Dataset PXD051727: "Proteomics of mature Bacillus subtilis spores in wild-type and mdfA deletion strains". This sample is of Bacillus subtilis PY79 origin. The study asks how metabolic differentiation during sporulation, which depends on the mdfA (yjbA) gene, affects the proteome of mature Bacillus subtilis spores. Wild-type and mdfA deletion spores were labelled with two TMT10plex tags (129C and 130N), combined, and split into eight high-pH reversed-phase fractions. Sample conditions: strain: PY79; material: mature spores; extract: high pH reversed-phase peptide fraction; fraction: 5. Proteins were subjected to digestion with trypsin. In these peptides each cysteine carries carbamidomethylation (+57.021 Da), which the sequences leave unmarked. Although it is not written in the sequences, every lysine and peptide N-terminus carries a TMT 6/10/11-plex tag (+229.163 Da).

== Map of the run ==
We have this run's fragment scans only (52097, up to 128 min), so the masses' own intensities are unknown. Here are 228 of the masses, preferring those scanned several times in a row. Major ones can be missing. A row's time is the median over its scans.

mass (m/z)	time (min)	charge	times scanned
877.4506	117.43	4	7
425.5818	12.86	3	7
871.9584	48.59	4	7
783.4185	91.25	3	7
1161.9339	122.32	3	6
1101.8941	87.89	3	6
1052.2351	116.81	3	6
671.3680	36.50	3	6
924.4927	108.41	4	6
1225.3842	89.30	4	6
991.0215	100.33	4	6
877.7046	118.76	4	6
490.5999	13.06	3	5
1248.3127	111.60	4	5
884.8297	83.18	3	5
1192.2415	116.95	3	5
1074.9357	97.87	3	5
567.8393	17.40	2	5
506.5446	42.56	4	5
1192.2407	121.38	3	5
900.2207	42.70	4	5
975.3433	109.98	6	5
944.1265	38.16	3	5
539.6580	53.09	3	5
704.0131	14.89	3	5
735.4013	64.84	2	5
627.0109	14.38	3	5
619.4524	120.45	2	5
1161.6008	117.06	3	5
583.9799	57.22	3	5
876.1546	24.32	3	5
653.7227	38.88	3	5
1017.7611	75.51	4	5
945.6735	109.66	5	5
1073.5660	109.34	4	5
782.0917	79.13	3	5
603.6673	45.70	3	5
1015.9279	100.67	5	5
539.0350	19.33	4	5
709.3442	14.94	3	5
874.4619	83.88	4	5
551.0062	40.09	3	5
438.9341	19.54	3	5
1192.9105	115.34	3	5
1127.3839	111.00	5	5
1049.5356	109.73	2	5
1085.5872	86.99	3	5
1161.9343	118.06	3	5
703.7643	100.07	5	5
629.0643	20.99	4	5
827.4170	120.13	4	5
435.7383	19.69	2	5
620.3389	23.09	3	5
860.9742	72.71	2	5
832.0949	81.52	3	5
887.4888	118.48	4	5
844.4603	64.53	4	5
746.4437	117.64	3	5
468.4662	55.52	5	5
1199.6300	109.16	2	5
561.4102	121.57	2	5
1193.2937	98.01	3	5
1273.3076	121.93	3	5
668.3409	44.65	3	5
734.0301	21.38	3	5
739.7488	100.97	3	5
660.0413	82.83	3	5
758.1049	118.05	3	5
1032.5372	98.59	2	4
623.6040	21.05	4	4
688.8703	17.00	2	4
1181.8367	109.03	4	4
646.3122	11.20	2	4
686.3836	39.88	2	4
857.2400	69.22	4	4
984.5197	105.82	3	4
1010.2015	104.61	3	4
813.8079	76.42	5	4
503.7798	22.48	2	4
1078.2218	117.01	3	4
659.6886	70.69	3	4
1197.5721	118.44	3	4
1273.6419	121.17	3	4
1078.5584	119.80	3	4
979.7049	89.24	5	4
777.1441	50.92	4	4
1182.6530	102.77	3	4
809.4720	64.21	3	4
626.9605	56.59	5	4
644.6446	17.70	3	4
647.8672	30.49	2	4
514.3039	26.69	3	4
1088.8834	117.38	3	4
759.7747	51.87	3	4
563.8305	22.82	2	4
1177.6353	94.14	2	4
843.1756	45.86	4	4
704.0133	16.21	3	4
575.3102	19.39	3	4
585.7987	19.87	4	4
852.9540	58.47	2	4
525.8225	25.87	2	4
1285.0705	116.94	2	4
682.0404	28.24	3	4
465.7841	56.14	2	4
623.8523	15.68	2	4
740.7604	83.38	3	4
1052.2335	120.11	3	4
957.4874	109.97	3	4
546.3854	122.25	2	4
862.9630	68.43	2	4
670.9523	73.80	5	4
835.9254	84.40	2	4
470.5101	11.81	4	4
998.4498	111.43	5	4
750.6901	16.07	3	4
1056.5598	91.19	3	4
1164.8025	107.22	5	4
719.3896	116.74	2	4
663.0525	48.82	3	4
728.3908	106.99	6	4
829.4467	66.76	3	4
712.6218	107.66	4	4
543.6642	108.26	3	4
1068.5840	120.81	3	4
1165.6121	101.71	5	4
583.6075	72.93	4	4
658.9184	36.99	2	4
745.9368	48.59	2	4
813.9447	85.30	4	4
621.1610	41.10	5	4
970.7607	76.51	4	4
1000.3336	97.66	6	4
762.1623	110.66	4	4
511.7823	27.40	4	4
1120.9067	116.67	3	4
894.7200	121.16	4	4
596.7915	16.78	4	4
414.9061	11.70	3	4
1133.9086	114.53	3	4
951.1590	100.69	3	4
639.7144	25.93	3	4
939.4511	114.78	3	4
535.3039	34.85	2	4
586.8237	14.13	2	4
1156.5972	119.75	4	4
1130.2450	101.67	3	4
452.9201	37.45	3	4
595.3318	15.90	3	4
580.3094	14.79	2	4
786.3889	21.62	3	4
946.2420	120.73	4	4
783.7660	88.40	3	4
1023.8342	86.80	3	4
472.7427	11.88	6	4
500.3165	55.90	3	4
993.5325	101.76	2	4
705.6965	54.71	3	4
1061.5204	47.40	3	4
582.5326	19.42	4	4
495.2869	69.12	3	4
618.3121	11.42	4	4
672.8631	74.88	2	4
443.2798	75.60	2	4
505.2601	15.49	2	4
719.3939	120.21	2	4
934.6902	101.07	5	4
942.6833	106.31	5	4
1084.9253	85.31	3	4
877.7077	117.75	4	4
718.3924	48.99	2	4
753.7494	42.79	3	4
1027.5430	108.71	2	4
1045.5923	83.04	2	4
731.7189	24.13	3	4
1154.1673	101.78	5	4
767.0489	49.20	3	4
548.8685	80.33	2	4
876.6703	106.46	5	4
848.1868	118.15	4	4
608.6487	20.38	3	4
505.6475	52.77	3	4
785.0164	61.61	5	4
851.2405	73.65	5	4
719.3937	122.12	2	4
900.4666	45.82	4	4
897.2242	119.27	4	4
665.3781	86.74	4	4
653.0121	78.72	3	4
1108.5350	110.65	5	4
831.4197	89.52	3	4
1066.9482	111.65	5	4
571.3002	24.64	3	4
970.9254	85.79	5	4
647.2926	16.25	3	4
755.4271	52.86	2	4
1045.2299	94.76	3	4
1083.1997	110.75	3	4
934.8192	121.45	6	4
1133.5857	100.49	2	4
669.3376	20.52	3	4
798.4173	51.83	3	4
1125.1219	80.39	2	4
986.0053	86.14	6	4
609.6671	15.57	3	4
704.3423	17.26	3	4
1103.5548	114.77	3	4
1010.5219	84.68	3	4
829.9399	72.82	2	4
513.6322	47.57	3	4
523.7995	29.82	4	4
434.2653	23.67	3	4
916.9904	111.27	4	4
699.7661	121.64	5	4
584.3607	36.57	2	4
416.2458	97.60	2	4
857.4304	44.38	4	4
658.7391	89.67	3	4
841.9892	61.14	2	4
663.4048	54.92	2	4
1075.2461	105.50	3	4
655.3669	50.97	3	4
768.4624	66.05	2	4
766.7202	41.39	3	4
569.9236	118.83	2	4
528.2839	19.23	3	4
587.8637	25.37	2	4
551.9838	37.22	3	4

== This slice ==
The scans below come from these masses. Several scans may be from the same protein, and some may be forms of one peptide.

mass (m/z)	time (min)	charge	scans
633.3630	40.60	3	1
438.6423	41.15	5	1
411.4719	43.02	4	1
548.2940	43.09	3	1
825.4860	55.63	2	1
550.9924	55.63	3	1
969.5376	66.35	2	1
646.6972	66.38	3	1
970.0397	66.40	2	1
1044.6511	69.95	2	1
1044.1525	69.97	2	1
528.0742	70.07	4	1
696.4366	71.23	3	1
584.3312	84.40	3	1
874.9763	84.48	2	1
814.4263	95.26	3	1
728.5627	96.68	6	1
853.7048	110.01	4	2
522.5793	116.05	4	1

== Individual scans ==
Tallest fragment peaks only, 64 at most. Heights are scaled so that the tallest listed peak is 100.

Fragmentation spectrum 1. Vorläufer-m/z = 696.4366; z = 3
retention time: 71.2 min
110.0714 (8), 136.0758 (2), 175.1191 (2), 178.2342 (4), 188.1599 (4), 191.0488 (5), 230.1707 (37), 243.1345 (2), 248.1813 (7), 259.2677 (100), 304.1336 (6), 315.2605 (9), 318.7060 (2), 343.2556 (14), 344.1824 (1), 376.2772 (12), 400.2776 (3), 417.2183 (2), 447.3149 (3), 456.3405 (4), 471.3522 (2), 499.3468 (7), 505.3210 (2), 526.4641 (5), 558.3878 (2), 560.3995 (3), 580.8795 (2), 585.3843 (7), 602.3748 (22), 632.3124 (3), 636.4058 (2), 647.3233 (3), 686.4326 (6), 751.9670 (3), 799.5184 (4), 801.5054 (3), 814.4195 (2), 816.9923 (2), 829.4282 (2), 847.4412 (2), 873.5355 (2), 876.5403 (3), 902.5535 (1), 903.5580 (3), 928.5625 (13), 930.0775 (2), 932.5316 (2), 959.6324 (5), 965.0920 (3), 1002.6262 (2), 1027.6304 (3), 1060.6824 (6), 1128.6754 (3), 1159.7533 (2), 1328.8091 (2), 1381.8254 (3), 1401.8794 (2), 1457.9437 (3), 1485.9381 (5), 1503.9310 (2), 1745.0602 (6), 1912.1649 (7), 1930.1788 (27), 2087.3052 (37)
Labelled peaks: cleaved tag (230.1707) | a1 (315.2605) | b1 (343.2556) | internal-IET (344.1824) | y1 (376.2772) | b2 (456.3405) | y2 (505.3210) | internal-VTK (558.3878) | b3 (585.3843) | y3 (602.3748) | b4 (686.4326) | y9^2 (751.9670) | b5 (799.5184) | b6 (928.5625) | y4 (959.6324) | b7 (1027.6304) | y5 (1060.6824) | b8 (1128.6754) | y6 (1159.7533) | y8 (1401.8794) | a9 (1457.9437) | b9 (1485.9381) | y11 (1745.0602) | prec (2087.3052)
Suggested sequence: IIETLEVTKPEK
Chance of being right: 99%
Protein: Uncharacterized protein YkzE (ykzE, O31659)

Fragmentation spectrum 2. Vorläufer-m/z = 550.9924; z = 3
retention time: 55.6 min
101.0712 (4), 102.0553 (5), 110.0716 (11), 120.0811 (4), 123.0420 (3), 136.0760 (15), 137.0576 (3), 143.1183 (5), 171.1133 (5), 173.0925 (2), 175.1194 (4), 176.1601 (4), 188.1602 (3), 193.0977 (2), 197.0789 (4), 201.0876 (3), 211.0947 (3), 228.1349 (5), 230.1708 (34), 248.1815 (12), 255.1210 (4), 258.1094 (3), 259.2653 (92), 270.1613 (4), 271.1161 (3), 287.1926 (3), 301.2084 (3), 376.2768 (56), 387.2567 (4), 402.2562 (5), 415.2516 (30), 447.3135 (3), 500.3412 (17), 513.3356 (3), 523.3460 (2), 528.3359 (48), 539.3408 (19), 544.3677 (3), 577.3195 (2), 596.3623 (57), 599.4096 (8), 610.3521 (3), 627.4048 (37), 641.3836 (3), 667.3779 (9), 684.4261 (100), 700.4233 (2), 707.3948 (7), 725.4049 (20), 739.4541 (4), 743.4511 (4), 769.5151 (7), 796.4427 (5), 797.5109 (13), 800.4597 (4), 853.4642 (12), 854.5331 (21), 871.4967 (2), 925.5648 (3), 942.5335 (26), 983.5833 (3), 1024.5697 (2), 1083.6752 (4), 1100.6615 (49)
Labelled peaks: imm. Q (101.0712) | imm. E (102.0553) | imm. Y (136.0760) | internal-GL-CO (143.1183) | internal-GL (171.1133) | internal-AE-CO (173.0925) | internal-AE (201.0876) | internal-GLG (228.1349) | cleaved tag (230.1708) | internal-GAE (258.1094) | b1 (287.1926) | y1 (376.2768) | a2 (387.2567) | b2 (415.2516) | a3 (500.3412) | b3 (528.3359) | y2 (539.3408) | y3 (596.3623) | a4 (599.4096) | b4 (627.4048) | b5 (684.4261) | y4-H2O (707.3948) | y4 (725.4049) | a6 (769.5151) | y5 (796.4427) | b6 (797.5109) | y6 (853.4642) | b7 (854.5331) | b8 (925.5648)
Suggested sequence: GQIVGLGAEGYK via the M+1 peak
Chance of being right: 99%
Protein: 3-dehydroquinate dehydratase (yqhS, P54517)

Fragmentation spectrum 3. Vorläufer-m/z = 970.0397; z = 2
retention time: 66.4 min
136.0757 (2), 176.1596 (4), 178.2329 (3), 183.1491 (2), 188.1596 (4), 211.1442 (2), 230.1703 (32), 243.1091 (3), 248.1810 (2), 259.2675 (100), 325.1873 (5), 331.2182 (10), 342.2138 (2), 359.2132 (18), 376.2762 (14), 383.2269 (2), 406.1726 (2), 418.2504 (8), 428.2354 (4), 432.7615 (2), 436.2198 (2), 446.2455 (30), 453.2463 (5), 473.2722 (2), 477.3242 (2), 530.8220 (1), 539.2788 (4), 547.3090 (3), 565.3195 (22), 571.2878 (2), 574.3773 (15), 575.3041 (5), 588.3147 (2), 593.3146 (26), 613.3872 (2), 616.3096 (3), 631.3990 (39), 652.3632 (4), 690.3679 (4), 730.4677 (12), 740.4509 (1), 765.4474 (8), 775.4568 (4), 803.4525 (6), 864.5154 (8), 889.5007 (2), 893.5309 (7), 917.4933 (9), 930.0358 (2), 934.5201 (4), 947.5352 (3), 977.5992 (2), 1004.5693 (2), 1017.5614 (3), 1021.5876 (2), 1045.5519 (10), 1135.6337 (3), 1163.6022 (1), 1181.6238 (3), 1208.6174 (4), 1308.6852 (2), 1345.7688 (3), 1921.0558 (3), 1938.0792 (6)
Labelled peaks: imm. Y (136.0757) | internal-PL-CO (183.1491) | internal-PL (211.1442) | cleaved tag (230.1703) | internal-NQ (243.1091) | internal-PLN (325.1873) | a1 (331.2182) | b1 (359.2132) | y1 (376.2762) | internal-NQY (406.1726) | a2 (418.2504) | b2-H2O (428.2354) | b2 (446.2455) | internal-PLNQ (453.2463) | y2 (477.3242) | a3 (565.3195) | y3 (574.3773) | b3-H2O (575.3041) | b3 (593.3146) | y4-H2O (613.3872) | internal-PLNQY (616.3096) | y4 (631.3990) | b4 (690.3679) | y5 (730.4677) | a5 (775.4568) | b5 (803.4525) | a6 (889.5007) | y6 (893.5309) | b6 (917.4933) | y7-NH3 (1004.5693) | a7 (1017.5614) | y7 (1021.5876) | b7 (1045.5519) | y8 (1135.6337) | b8 (1208.6174) | y10 (1345.7688) | prec (1938.0792)
Suggested sequence: ESFPLNQYVGPTK via the M+1 peak
Chance of being right: 99%
Protein: Pyridoxine kinase (pdxK, P39610)

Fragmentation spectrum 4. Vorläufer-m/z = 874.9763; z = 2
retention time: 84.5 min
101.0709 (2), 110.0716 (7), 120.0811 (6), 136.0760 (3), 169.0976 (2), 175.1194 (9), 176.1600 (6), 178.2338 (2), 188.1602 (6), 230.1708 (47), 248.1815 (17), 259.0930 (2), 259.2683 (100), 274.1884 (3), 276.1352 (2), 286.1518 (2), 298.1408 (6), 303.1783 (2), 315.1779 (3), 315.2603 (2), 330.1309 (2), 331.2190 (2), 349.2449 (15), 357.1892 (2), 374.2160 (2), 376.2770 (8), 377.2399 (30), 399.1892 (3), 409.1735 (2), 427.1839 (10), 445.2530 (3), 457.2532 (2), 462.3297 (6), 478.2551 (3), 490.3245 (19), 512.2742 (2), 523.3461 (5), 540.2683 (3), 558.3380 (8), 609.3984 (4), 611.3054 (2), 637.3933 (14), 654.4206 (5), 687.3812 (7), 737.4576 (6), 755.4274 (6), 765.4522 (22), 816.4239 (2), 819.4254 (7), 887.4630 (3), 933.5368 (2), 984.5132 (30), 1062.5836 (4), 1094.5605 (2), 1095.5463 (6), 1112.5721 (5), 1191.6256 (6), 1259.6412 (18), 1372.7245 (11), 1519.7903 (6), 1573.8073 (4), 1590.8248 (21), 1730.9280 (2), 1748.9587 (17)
Labelled peaks: imm. Q (101.0709) | imm. F (120.0811) | internal-PA (169.0976) | y1 (175.1194) | cleaved tag (230.1708) | internal-EE (259.0930) | internal-FQ (276.1352) | y3-NH3 (286.1518) | internal-PAE (298.1408) | y3 (303.1783) | internal-AEE (330.1309) | a1 (349.2449) | y4-NH3 (357.1892) | y4 (374.2160) | b1 (377.2399) | internal-PAEE (427.1839) | y5 (445.2530) | a2 (462.3297) | b2 (490.3245) | internal-PAEEI (540.2683) | y6 (558.3380) | a3 (609.3984) | internal-PAEEIA (611.3054) | b3 (637.3933) | y7 (687.3812) | a4 (737.4576) | b4 (765.4522) | y8 (816.4239) | y9 (887.4630) | b6 (933.5368) | y10 (984.5132) | b7 (1062.5836) | y11-H2O (1094.5605) | y11-NH3 (1095.5463) | y11 (1112.5721) | b8 (1191.6256) | y12 (1259.6412) | y13 (1372.7245) | prec (1748.9587)
Suggested sequence: FIFQPAEEIAAGAR
Chance of being right: 99%
Protein: N-acetylcysteine deacetylase (scmP, P54955)

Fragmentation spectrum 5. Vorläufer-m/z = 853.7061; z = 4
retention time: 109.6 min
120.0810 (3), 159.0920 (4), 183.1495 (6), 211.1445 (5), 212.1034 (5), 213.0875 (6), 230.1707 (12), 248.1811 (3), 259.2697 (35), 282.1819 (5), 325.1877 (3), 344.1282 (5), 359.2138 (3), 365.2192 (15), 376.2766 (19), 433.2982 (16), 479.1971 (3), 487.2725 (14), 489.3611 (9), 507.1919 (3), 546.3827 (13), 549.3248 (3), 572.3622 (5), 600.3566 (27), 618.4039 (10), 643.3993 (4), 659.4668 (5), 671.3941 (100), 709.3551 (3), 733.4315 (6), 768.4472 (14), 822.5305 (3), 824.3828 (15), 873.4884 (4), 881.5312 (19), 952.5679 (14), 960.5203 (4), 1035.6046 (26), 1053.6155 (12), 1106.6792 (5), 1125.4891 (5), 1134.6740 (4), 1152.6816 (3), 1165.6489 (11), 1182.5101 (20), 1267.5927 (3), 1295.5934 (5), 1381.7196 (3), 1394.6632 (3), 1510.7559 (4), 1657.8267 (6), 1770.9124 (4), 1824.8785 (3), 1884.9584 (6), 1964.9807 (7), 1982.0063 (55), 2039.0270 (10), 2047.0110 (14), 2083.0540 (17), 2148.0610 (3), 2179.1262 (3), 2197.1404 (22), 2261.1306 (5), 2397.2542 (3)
Labelled peaks: imm. F (120.0810) | internal-PL-CO (183.1495) | internal-PL (211.1445) | internal-PN (212.1034) | cleaved tag (230.1707) | internal-LAP (282.1819) | internal-PNL (325.1877) | b1 (359.2138) | y1 (376.2766) | b2 (487.2725) | y2 (489.3611) | a3 (572.3622) | b3 (600.3566) | y3 (618.4039) | a4 (643.3993) | b4 (671.3941) | y4 (733.4315) | b5 (768.4472) | y6-CH4SO (873.4884) | b6 (881.5312) | b7 (952.5679) | y7-CH4SO (960.5203) | b8-H2O (1035.6046) | b8 (1053.6155) | b9-H2O (1134.6740) | b9 (1152.6816) | y12-CH4SO (1510.7559) | y13-CH4SO (1657.8267) | y14-CH4SO (1770.9124) | y15-CH4SO (1884.9584) | y16-CH4SO (1982.0063) | y17-CH4SO (2083.0540)
Suggested sequence: EQLAPLATVITPNLFEASQLSGM[+15.9949]DELK + a sodium ion in place of a proton (+21.982 Da) (site open)
Chance of being right: 90%
Protein: Pyridoxine kinase (pdxK, P39610)

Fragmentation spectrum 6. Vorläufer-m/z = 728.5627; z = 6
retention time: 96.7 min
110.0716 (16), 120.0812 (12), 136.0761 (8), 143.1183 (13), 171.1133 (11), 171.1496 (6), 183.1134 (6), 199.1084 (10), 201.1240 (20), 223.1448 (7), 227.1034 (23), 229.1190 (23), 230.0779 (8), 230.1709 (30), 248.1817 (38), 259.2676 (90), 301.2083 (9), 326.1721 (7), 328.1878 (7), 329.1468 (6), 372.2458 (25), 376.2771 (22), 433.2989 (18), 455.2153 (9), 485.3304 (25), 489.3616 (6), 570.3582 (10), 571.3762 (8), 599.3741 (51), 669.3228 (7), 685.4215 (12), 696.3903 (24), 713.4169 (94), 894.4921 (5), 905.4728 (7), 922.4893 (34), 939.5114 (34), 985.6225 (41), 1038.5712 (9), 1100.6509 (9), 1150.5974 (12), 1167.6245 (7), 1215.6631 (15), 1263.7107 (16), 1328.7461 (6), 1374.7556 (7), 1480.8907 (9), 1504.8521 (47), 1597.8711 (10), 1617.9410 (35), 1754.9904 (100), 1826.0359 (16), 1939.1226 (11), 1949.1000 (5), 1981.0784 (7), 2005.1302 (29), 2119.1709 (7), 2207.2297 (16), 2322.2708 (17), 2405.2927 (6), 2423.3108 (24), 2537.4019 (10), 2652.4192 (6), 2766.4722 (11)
Labelled peaks: nothing assigned
Suggested sequence: no peptide assigned

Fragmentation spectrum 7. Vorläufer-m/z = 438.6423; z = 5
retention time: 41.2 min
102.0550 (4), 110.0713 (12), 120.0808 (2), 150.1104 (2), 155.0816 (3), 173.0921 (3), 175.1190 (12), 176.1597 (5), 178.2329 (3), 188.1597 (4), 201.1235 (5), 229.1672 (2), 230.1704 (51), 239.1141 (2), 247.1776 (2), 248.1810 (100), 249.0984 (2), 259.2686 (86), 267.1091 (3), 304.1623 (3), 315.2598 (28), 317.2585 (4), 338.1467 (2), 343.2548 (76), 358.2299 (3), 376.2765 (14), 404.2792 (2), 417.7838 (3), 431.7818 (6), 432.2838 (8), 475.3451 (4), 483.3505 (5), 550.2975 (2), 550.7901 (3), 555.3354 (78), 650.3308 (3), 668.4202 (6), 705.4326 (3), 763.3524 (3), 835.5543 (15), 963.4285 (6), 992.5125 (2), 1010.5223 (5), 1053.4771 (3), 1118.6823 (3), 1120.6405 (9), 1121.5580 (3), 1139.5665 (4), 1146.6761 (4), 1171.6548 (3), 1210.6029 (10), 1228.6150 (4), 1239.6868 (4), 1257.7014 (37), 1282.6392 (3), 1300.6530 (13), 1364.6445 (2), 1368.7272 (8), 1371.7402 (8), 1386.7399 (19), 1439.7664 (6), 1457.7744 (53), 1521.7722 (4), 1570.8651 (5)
Labelled peaks: nothing assigned
Suggested sequence: no peptide assigned

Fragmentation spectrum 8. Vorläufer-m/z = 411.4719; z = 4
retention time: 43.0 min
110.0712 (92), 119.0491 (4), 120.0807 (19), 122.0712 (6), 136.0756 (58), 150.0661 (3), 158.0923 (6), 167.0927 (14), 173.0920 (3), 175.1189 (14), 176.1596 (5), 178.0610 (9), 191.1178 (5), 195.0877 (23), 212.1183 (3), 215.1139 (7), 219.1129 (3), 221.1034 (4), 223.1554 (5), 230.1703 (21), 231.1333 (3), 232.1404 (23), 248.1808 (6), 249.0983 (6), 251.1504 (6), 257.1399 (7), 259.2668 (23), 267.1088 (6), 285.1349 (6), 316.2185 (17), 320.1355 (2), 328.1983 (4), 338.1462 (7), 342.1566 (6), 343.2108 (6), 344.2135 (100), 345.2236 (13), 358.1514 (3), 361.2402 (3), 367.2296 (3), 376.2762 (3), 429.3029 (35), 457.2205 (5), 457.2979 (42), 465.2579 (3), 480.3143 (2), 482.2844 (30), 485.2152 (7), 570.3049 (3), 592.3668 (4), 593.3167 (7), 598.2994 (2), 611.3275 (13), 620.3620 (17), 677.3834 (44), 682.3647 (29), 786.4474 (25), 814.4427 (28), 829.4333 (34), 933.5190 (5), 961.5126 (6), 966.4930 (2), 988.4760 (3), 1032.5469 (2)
Labelled peaks: imm. H (110.0712) | imm. F (120.0807) | imm. Y (136.0756) | y1-NH3 (158.0923) | internal-GH-CO (167.0927) | y1 (175.1189) | internal-FA-CO (191.1178) | internal-GH (195.0877) | y2-NH3 (215.1139) | internal-FA (219.1129) | internal-HL-CO (223.1554) | cleaved tag (230.1703) | y2 (232.1404) | internal-EH-H2O (249.0983) | internal-HL (251.1504) | internal-HF-CO (257.1399) | internal-EH (267.1088) | internal-HF (285.1349) | a1 (316.2185) | internal-AEH-H2O (320.1355) | y3-NH3 (328.1983) | internal-AEH (338.1462) | internal-GHF (342.1566) | b1 (344.2135) | y3 (345.2236) | internal-YGH (358.1514) | a2 (429.3029) | b2 (457.2979) | y4-NH3 (465.2579) | y4 (482.2844) | internal-HFAE (485.2152) | a3 (592.3668) | y5-H2O (593.3167) | y5 (611.3275) | b3 (620.3620) | b4 (677.3834) | y6 (682.3647) | a5 (786.4474) | b5 (814.4427) | y7 (829.4333) | a6 (933.5190) | b6 (961.5126) | y8 (966.4930) | b7 (1032.5469)
Suggested sequence: NIYGHFAEHLGR
Chance of being right: 80%
Other contenders: NLYGHFAEHLGR [15%]
Mass alone cannot separate the I and L versions.
Protein: Intracellular exo-alpha-L-arabinofuranosidase 2 (abf2, P94552)

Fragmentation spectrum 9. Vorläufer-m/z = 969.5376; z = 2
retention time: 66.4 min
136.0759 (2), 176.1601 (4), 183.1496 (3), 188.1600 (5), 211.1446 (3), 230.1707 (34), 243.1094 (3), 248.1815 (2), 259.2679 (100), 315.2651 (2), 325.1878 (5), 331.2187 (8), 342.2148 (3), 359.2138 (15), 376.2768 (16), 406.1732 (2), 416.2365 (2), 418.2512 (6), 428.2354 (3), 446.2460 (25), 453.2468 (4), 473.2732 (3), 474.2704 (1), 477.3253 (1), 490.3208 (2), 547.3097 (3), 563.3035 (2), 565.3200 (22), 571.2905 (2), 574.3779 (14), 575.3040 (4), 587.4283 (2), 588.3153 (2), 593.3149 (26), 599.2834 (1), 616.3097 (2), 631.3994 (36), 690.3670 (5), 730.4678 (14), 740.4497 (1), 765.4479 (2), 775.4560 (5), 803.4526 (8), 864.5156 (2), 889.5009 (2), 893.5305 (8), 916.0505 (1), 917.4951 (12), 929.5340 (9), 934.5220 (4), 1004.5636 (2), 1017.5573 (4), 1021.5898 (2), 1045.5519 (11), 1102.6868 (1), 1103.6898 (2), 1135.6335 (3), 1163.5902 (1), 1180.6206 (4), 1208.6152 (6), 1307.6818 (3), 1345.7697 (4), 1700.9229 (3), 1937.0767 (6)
Labelled peaks: imm. Y (136.0759) | internal-PL-CO (183.1496) | internal-PL (211.1446) | cleaved tag (230.1707) | internal-NQ (243.1094) | internal-PLN (325.1878) | a1 (331.2187) | b1 (359.2138) | y1 (376.2768) | internal-NQY (406.1732) | a2 (418.2512) | b2-H2O (428.2354) | b2 (446.2460) | internal-PLNQ (453.2468) | y2 (477.3253) | a3 (565.3200) | y3 (574.3779) | b3-H2O (575.3040) | b3 (593.3149) | internal-PLNQY (616.3097) | y4 (631.3994) | b4 (690.3670) | y5 (730.4678) | a5 (775.4560) | b5 (803.4526) | a6 (889.5009) | y6 (893.5305) | b6 (917.4951) | y7-NH3 (1004.5636) | a7 (1017.5573) | y7 (1021.5898) | b7 (1045.5519) | y8 (1135.6335) | a8 (1180.6206) | b8 (1208.6152) | b9 (1307.6818) | y10 (1345.7697)
Suggested sequence: ESFPLNQYVGPTK
Chance of being right: 99%
Protein: Pyridoxine kinase (pdxK, P39610)

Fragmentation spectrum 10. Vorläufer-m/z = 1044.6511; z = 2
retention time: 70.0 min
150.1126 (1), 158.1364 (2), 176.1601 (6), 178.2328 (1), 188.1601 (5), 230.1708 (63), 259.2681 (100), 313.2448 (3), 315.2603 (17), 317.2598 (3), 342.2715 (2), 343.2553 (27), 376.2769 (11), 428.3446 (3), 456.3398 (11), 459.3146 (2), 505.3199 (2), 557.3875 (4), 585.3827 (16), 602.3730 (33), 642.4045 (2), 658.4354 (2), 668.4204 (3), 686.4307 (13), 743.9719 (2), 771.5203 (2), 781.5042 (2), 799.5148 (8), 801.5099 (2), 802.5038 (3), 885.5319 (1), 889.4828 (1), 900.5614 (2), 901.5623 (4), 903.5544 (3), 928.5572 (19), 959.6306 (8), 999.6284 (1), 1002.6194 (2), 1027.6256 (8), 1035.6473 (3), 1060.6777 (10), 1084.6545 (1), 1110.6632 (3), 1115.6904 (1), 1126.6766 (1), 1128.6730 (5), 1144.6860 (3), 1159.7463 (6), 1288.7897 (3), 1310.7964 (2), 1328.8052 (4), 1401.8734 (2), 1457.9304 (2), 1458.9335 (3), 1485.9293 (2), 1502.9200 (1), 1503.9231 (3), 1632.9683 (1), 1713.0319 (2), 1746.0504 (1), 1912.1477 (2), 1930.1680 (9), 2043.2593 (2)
Labelled peaks: cleaved tag (230.1708) | a1 (315.2603) | b1 (343.2553) | y1 (376.2769) | a2 (428.3446) | b2 (456.3398) | internal-TK (459.3146) | y2 (505.3199) | a3 (557.3875) | b3 (585.3827) | y3 (602.3730) | a4 (658.4354) | b4-H2O (668.4204) | b4 (686.4307) | a5 (771.5203) | b5-H2O (781.5042) | b5 (799.5148) | a6 (900.5614) | a6 13C (901.5623) | b6 (928.5572) | y4 (959.6306) | a7 (999.6284) | b7 (1027.6256) | prec-NH3^2 (1035.6473) | y5 (1060.6777) | b8-H2O (1110.6632) | b8 (1128.6730) | y6 (1159.7463) | y7 (1288.7897) | y8 (1401.8734) | a9 (1457.9304) | a9 13C (1458.9335) | b9 (1485.9293) | y9 (1502.9200) | y9 13C (1503.9231)
Suggested sequence: IIETLEVTKPEK via the M+1 peak
Chance of being right: 99%
Protein: Uncharacterized protein YkzE (ykzE, O31659)

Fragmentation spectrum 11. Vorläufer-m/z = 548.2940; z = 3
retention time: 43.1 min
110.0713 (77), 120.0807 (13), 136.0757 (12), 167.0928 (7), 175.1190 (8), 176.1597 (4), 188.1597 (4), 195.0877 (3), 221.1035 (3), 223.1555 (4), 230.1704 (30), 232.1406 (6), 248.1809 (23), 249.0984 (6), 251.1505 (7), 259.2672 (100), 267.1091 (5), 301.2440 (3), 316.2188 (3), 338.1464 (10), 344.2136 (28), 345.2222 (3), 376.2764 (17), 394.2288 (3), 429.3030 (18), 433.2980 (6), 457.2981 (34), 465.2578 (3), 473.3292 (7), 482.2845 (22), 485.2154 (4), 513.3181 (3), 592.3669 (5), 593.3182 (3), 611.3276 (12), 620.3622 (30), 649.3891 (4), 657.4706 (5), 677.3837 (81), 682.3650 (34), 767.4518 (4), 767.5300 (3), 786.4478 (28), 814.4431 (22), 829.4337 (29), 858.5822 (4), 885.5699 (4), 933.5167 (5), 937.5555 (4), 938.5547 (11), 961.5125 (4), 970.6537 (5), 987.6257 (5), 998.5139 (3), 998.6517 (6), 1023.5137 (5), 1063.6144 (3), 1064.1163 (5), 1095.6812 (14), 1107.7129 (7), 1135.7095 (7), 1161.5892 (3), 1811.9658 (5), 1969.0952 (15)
Labelled peaks: imm. H (110.0713) | imm. F (120.0807) | imm. Y (136.0757) | internal-GH-CO (167.0928) | y1 (175.1190) | internal-GH (195.0877) | internal-HL-CO (223.1555) | cleaved tag (230.1704) | y2 (232.1406) | internal-EH-H2O (249.0984) | internal-HL (251.1505) | internal-EH (267.1091) | a1 (316.2188) | internal-AEH (338.1464) | b1 (344.2136) | y3 (345.2222) | a2 (429.3030) | b2 (457.2981) | y4-NH3 (465.2578) | y4 (482.2845) | internal-HFAE (485.2154) | a3 (592.3669) | y5-H2O (593.3182) | y5 (611.3276) | b3 (620.3622) | a4 (649.3891) | b4 (677.3837) | y6 (682.3650) | a5 (786.4478) | b5 (814.4431) | y7 (829.4337) | a6 (933.5167) | b6 (961.5125) | y9 (1023.5137) | b8 (1161.5892)
Suggested sequence: NIYGHFAEHLGR
Chance of being right: 80%
Other contenders: NLYGHFAEHLGR [15%]
Mass alone cannot separate the I and L versions.
Protein: Intracellular exo-alpha-L-arabinofuranosidase 2 (abf2, P94552)

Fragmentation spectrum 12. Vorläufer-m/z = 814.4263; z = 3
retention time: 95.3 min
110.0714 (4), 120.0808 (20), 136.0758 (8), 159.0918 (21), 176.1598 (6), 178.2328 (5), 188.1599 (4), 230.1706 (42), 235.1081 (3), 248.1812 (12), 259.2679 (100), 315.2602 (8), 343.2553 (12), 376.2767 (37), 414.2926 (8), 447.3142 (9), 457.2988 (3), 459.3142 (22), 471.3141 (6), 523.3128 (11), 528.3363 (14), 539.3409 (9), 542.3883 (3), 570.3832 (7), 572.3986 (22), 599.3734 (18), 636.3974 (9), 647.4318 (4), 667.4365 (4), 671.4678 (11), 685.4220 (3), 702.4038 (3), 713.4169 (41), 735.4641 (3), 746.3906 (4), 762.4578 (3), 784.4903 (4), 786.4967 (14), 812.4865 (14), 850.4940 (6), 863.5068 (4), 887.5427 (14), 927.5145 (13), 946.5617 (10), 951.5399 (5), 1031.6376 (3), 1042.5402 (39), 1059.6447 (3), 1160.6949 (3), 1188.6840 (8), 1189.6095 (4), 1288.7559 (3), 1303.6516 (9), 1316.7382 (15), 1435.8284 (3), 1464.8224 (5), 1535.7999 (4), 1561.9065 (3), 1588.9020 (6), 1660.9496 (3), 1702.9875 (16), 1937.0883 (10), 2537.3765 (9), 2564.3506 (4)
Labelled peaks: imm. F (120.0808) | imm. W (159.0918) | cleaved tag (230.1706) | a1 (315.2602) | b1 (343.2553) | y1 (376.2767) | b2 (414.2926) | y2-CH4SO (459.3142) | b3 (471.3141) | y2 (523.3128) | b4 (528.3363) | y3-CH4SO (572.3986) | b5 (599.3734) | y3 (636.3974) | y4-CH4SO (671.4678) | a6 (685.4220) | b6 (713.4169) | y4 (735.4641) | a7 (784.4903) | y5-CH4SO (786.4967) | b7 (812.4865) | y5 (850.4940) | y6-CH4SO (887.5427) | b8 (927.5145) | y6 (951.5399) | b9 (1042.5402) | b10 (1189.6095) | b11 (1303.6516)
Suggested sequence: IAGGANVDDFNWTDVLM[+15.9949]K via the M+1 peak
Chance of being right: 99%
Protein: Intracellular exo-alpha-L-arabinofuranosidase 2 (abf2, P94552)

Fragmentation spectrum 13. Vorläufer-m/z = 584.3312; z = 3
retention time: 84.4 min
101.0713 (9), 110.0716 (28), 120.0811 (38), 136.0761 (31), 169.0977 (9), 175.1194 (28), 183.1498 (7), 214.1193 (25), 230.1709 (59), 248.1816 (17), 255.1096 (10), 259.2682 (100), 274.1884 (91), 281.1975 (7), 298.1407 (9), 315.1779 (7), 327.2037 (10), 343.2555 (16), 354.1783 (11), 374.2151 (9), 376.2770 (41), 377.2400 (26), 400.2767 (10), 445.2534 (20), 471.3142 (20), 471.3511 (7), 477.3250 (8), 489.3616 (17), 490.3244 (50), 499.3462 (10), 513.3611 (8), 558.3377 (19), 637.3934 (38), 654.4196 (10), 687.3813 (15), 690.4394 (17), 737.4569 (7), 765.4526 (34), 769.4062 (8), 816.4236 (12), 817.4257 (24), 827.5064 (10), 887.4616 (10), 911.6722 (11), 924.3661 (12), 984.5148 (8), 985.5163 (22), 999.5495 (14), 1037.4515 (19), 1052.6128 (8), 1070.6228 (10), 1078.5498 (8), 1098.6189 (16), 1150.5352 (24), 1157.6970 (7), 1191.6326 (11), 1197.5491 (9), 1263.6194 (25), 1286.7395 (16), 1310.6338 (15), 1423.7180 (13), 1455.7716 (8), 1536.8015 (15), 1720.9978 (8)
Labelled peaks: imm. Q (101.0713) | imm. F (120.0811) | y1 (175.1194) | cleaved tag (230.1709) | internal-PAE (298.1407) | y4 (374.2151) | b1 (377.2400) | y5 (445.2534) | b2 (490.3244) | y6 (558.3377) | b3 (637.3934) | y7 (687.3813) | a4 (737.4569) | b4 (765.4526) | y8 (816.4236) | y8 13C (817.4257) | y9 (887.4616) | y10 (984.5148) | y10 13C (985.5163) | b8 (1191.6326)
Suggested sequence: FIFQPAEEIAAGAR via the M+2 peak
Chance of being right: 90%
Protein: N-acetylcysteine deacetylase (scmP, P54955)

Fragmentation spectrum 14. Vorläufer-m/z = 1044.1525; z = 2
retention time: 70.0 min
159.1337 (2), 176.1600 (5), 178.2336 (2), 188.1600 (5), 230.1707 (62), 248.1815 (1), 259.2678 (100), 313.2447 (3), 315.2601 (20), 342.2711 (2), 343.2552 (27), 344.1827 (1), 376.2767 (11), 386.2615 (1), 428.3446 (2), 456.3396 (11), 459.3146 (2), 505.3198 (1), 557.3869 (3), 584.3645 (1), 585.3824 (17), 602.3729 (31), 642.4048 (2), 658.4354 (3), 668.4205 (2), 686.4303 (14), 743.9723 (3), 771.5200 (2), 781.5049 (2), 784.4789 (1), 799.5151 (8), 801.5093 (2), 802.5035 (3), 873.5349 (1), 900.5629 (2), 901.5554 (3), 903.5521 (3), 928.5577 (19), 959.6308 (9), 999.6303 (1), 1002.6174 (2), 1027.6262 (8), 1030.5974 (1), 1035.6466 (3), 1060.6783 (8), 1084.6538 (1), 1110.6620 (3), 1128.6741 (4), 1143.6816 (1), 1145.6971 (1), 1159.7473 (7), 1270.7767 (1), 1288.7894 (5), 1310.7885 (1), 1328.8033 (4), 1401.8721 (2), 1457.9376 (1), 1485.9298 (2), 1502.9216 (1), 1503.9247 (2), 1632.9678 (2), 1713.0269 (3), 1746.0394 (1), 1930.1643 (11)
The same neutral mass as scan 1, in a different charge state. Shared peaks include that scan's b9, y1, y2, y3, y4, y5, y6 and y8.
Labelled peaks: cleaved tag (230.1707) | a1 (315.2601) | b1 (343.2552) | internal-IET (344.1827) | y1 (376.2767) | a2 (428.3446) | b2 (456.3396) | internal-TK (459.3146) | y2 (505.3198) | a3 (557.3869) | y3-H2O (584.3645) | b3 (585.3824) | y3 (602.3729) | a4 (658.4354) | b4-H2O (668.4205) | b4 (686.4303) | a5 (771.5200) | b5-H2O (781.5049) | b5 (799.5151) | a6 (900.5629) | b6 (928.5577) | y4 (959.6308) | a7 (999.6303) | b7 (1027.6262) | prec-NH3^2 (1035.6466) | y5 (1060.6783) | b8-H2O (1110.6620) | b8 (1128.6741) | y6 (1159.7473) | y7-H2O (1270.7767) | y7 (1288.7894) | y8 (1401.8721) | a9 (1457.9376) | b9 (1485.9298) | y9 (1502.9216) | y9 13C (1503.9247)
Suggested sequence: IIETLEVTKPEK
Chance of being right: 99%
Protein: Uncharacterized protein YkzE (ykzE, O31659)

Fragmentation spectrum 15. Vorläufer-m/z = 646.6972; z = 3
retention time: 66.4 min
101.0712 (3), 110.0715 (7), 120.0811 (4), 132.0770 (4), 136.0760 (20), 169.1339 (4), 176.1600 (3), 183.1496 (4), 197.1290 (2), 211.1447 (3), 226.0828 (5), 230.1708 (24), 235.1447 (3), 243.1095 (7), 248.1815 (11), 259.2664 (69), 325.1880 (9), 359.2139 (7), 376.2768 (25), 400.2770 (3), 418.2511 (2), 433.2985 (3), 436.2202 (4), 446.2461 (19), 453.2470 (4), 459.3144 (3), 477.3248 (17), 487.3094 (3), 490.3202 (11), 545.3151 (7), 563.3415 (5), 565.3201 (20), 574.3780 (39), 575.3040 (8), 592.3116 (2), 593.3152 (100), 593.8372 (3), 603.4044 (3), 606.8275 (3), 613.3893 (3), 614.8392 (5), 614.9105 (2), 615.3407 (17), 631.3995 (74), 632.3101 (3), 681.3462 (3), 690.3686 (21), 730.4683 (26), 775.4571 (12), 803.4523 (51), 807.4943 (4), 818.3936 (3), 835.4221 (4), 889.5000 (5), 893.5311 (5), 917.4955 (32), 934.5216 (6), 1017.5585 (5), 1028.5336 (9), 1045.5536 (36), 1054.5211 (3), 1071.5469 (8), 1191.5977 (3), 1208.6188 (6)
Same neutral mass as scan 9, in a different charge state and at about the same time. Recurring here: that scan's b7, b8, y1, y2, y3, y4, y5 and y6.
Labelled peaks: imm. Q (101.0712) | imm. F (120.0811) | imm. Y (136.0760) | internal-PL-CO (183.1496) | internal-PL (211.1447) | cleaved tag (230.1708) | internal-NQ (243.1095) | internal-PLN (325.1880) | b1 (359.2139) | y1 (376.2768) | a2 (418.2511) | b2 (446.2461) | internal-PLNQ (453.2470) | y2-H2O (459.3144) | y2 (477.3248) | a3 (565.3201) | y3 (574.3780) | b3-H2O (575.3040) | b3 (593.3152) | y4-H2O (613.3893) | y4 (631.3995) | b4 (690.3686) | y5 (730.4683) | a5 (775.4571) | b5 (803.4523) | a6 (889.5000) | y6 (893.5311) | b6 (917.4955) | a7 (1017.5585) | b7-NH3 (1028.5336) | b7 (1045.5536) | b8-NH3 (1191.5977) | b8 (1208.6188)
Suggested sequence: ESFPLNQYVGPTK
Chance of being right: 99%
Protein: Pyridoxine kinase (pdxK, P39610)

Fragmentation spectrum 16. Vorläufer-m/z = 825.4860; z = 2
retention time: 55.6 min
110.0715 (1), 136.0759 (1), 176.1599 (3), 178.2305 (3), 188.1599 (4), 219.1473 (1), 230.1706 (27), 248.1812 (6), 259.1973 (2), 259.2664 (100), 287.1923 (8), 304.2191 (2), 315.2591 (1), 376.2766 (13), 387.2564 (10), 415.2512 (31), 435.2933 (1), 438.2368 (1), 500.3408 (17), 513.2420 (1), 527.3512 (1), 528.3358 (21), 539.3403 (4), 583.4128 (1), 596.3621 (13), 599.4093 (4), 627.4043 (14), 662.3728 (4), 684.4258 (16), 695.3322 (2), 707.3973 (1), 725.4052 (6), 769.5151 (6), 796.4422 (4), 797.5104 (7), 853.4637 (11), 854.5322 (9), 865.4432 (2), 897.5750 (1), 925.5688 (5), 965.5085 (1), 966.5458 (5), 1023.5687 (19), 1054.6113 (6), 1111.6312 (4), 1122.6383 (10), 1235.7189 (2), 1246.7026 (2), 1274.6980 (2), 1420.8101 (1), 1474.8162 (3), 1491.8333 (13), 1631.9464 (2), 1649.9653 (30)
Labelled peaks: imm. Y (136.0759) | cleaved tag (230.1706) | a1 (259.1973) | b1 (287.1923) | y1 (376.2766) | a2 (387.2564) | b2 (415.2512) | a3 (500.3408) | b3 (528.3358) | y2 (539.3403) | y3 (596.3621) | a4 (599.4093) | b4 (627.4043) | b5 (684.4258) | y4-H2O (707.3973) | y4 (725.4052) | a6 (769.5151) | y5 (796.4422) | b6 (797.5104) | y6 (853.4637) | b7 (854.5322) | a8 (897.5750) | b8 (925.5688) | y7 (966.5458) | y8 (1023.5687) | b9 (1054.6113) | b10 (1111.6312) | y9 (1122.6383) | y10 (1235.7189) | a11 (1246.7026) | b11 (1274.6980) | prec (1649.9653)
Suggested sequence: GQIVGLGAEGYK
Chance of being right: 99%
Protein: 3-dehydroquinate dehydratase (yqhS, P54517)

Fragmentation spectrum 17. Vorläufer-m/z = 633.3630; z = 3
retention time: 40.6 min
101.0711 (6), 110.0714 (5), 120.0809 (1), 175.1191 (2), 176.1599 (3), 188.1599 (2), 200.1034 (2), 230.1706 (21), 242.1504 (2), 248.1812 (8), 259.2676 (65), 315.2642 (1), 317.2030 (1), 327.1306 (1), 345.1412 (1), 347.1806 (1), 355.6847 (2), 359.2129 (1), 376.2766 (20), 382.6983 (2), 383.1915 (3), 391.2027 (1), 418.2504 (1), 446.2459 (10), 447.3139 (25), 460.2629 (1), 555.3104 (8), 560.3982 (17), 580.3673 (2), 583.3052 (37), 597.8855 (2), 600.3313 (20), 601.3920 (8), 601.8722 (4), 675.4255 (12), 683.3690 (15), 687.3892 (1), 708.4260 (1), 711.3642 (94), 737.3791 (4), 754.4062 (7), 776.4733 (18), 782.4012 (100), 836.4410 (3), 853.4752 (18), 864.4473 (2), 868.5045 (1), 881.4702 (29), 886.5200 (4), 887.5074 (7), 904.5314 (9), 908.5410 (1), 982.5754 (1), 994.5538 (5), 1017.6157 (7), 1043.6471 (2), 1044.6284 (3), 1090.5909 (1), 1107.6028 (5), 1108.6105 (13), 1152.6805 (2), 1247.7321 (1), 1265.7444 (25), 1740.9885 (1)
Labelled peaks: imm. Q (101.0711) | imm. H (110.0714) | internal-QA (200.1034) | cleaved tag (230.1706) | internal-IQ (242.1504) | b1 (317.2030) | internal-QTD-H2O (327.1306) | internal-QTD (345.1412) | b4-H2O^2 (347.1806) | y1 (376.2766) | b5-H2O^2 (382.6983) | b5-NH3^2 (383.1915) | a2 (418.2504) | b2 (446.2459) | y2 (447.3139) | a3 (555.3104) | y3 (560.3982) | b3 (583.3052) | y4 (675.4255) | a4 (683.3690) | b4 (711.3642) | a5 (754.4062) | y5 (776.4733) | b5 (782.4012) | a6 (853.4752) | b6-NH3 (864.4473) | b6 (881.4702) | y6-H2O (886.5200) | y6-NH3 (887.5074) | y6 (904.5314) | b7 (994.5538) | y7 (1017.6157)
Suggested sequence: SEHQAVIQTDIAK
Chance of being right: 99%
Protein: Intracellular exo-alpha-L-arabinofuranosidase 2 (abf2, P94552)

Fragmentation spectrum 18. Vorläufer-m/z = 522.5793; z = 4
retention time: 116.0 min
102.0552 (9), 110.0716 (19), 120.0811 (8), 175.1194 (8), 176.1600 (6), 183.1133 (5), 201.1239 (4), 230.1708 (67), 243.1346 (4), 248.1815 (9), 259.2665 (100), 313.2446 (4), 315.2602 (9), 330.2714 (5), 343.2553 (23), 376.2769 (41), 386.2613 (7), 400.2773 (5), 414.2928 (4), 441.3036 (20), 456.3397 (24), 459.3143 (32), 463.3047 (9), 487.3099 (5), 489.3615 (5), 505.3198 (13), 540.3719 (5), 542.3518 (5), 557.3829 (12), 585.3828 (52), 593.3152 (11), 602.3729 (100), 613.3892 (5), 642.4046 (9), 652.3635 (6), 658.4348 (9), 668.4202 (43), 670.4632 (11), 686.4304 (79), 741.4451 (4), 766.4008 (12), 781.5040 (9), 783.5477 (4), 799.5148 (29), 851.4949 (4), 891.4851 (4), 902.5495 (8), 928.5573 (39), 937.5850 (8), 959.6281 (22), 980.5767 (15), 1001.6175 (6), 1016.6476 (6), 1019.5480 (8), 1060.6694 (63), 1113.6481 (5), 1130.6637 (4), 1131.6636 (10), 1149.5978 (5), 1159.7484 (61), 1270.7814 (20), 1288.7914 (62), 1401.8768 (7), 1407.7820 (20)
Same neutral mass as scan 1, at another charge, but 45 min later. Shared peaks include that scan's b5, b6, y1, y2, y3, y4, y6 and y8.
Labelled peaks: imm. E (102.0552) | internal-VT-H2O (183.1133) | internal-VT (201.1239) | cleaved tag (230.1708) | internal-IE (243.1346) | a1 (315.2602) | b1 (343.2553) | y1 (376.2769) | internal-TK-H2O (441.3036) | b2 (456.3397) | internal-TK (459.3143) | y2-H2O (487.3099) | y2 (505.3198) | a3 (557.3829) | b3 (585.3828) | y3 (602.3729) | a4 (658.4348) | b4-H2O (668.4202) | b4 (686.4304) | b5-H2O (781.5040) | b5 (799.5148) | b6 (928.5573) | y4 (959.6281) | y6 (1159.7484) | y7-H2O (1270.7814) | y7 (1288.7914) | y8 (1401.8768)
Suggested sequence: IIETLEVTKPEK
Chance of being right: 99%
Protein: Uncharacterized protein YkzE (ykzE, O31659)

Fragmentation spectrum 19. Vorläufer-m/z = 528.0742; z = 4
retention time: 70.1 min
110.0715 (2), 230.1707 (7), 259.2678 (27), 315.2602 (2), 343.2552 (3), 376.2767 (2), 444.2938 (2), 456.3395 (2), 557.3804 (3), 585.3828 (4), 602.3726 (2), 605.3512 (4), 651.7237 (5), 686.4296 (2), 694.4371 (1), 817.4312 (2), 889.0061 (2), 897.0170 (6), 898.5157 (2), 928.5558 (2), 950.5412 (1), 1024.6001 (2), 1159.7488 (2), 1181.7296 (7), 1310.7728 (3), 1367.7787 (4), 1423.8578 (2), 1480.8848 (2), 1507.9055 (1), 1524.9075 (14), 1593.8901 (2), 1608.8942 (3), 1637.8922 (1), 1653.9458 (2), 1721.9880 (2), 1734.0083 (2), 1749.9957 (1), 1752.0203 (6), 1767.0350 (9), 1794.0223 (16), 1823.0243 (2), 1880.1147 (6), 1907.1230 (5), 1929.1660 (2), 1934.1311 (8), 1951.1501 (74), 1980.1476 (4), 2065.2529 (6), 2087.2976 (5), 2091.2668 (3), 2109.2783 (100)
Against scan 14, the neutral mass is about 21.98 Da heavier. The peaks in common include that scan's b1, b2, b3, b4, y1, y3 and y6. Shifted by that mass: scan 14's b6 to 950.5412, b9 to 1507.9055, y7 to 1310.7728, y8 to 1423.8578, y9 to 1524.9075.
Labelled peaks: cleaved tag (230.1707) | a1 (315.2602) | b1 (343.2552) | y1 (376.2767) | b2 (456.3395) | b3 (585.3828) | y3 (602.3726) | b4 (686.4296) | b6 (950.5412) | y6 (1159.7488) | y7 (1310.7728) | y8 (1423.8578) | b9 (1507.9055) | y9 (1524.9075) | y10 (1653.9458) | b11 (1734.0083) | y11-NH3 (1749.9957) | y11 (1767.0350) | prec (2109.2783)
Suggested sequence: IIETLEVTKPEK plus a sodium ion in place of a proton (+21.982 Da), site not determined
Chance of being right: 90%
Protein: Uncharacterized protein YkzE (ykzE, O31659)

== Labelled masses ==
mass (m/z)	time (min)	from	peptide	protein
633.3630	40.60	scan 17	SEHQAVIQTDIAK	abf2
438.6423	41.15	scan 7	unknown	-
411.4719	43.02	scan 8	NIYGHFAEHLGR (I or L uncertain)	abf2
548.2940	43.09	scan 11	NIYGHFAEHLGR (I or L uncertain)	abf2
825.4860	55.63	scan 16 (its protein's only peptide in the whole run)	GQIVGLGAEGYK	yqhS (rests on one peptide)
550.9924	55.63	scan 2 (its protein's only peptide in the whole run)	GQIVGLGAEGYK via the M+1 peak	yqhS (rests on one peptide)
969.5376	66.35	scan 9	ESFPLNQYVGPTK	pdxK
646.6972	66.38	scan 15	ESFPLNQYVGPTK	pdxK
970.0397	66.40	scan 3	ESFPLNQYVGPTK via the M+1 peak	pdxK
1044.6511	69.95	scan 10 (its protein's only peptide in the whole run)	IIETLEVTKPEK via the M+1 peak	ykzE (rests on one peptide)
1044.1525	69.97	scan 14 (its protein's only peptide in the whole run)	IIETLEVTKPEK	ykzE (rests on one peptide)
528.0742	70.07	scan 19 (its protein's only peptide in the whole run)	IIETLEVTKPEK + a sodium ion in place of a proton (+21.982 Da) (site open)	ykzE (rests on one peptide)
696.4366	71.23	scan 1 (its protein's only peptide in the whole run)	IIETLEVTKPEK	ykzE (rests on one peptide)
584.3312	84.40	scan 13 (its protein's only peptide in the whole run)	FIFQPAEEIAAGAR via the M+2 peak	scmP (rests on one peptide)
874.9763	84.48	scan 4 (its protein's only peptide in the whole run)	FIFQPAEEIAAGAR	scmP (rests on one peptide)
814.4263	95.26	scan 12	IAGGANVDDFNWTDVLM[+15.9949]K via the M+1 peak	abf2
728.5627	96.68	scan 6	unknown	-
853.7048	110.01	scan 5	EQLAPLATVITPNLFEASQLSGM[+15.9949]DELK with a sodium ion in place of a proton (+21.982 Da) (unlocalised)	pdxK
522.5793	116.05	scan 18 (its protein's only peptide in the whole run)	IIETLEVTKPEK	ykzE (rests on one peptide)

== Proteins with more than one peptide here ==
- Scans 3, 5, 9 and 15: 2 peptides of Pyridoxine kinase (pdxK, P39610). These scans cover residues 129-155 and 249-261 of its 271 residues.
- Scans 8, 11, 12 and 17: 3 peptides of Intracellular exo-alpha-L-arabinofuranosidase 2 (abf2, P94552). These scans cover residues 2-14, 20-31 and 207-224 of its 495 residues.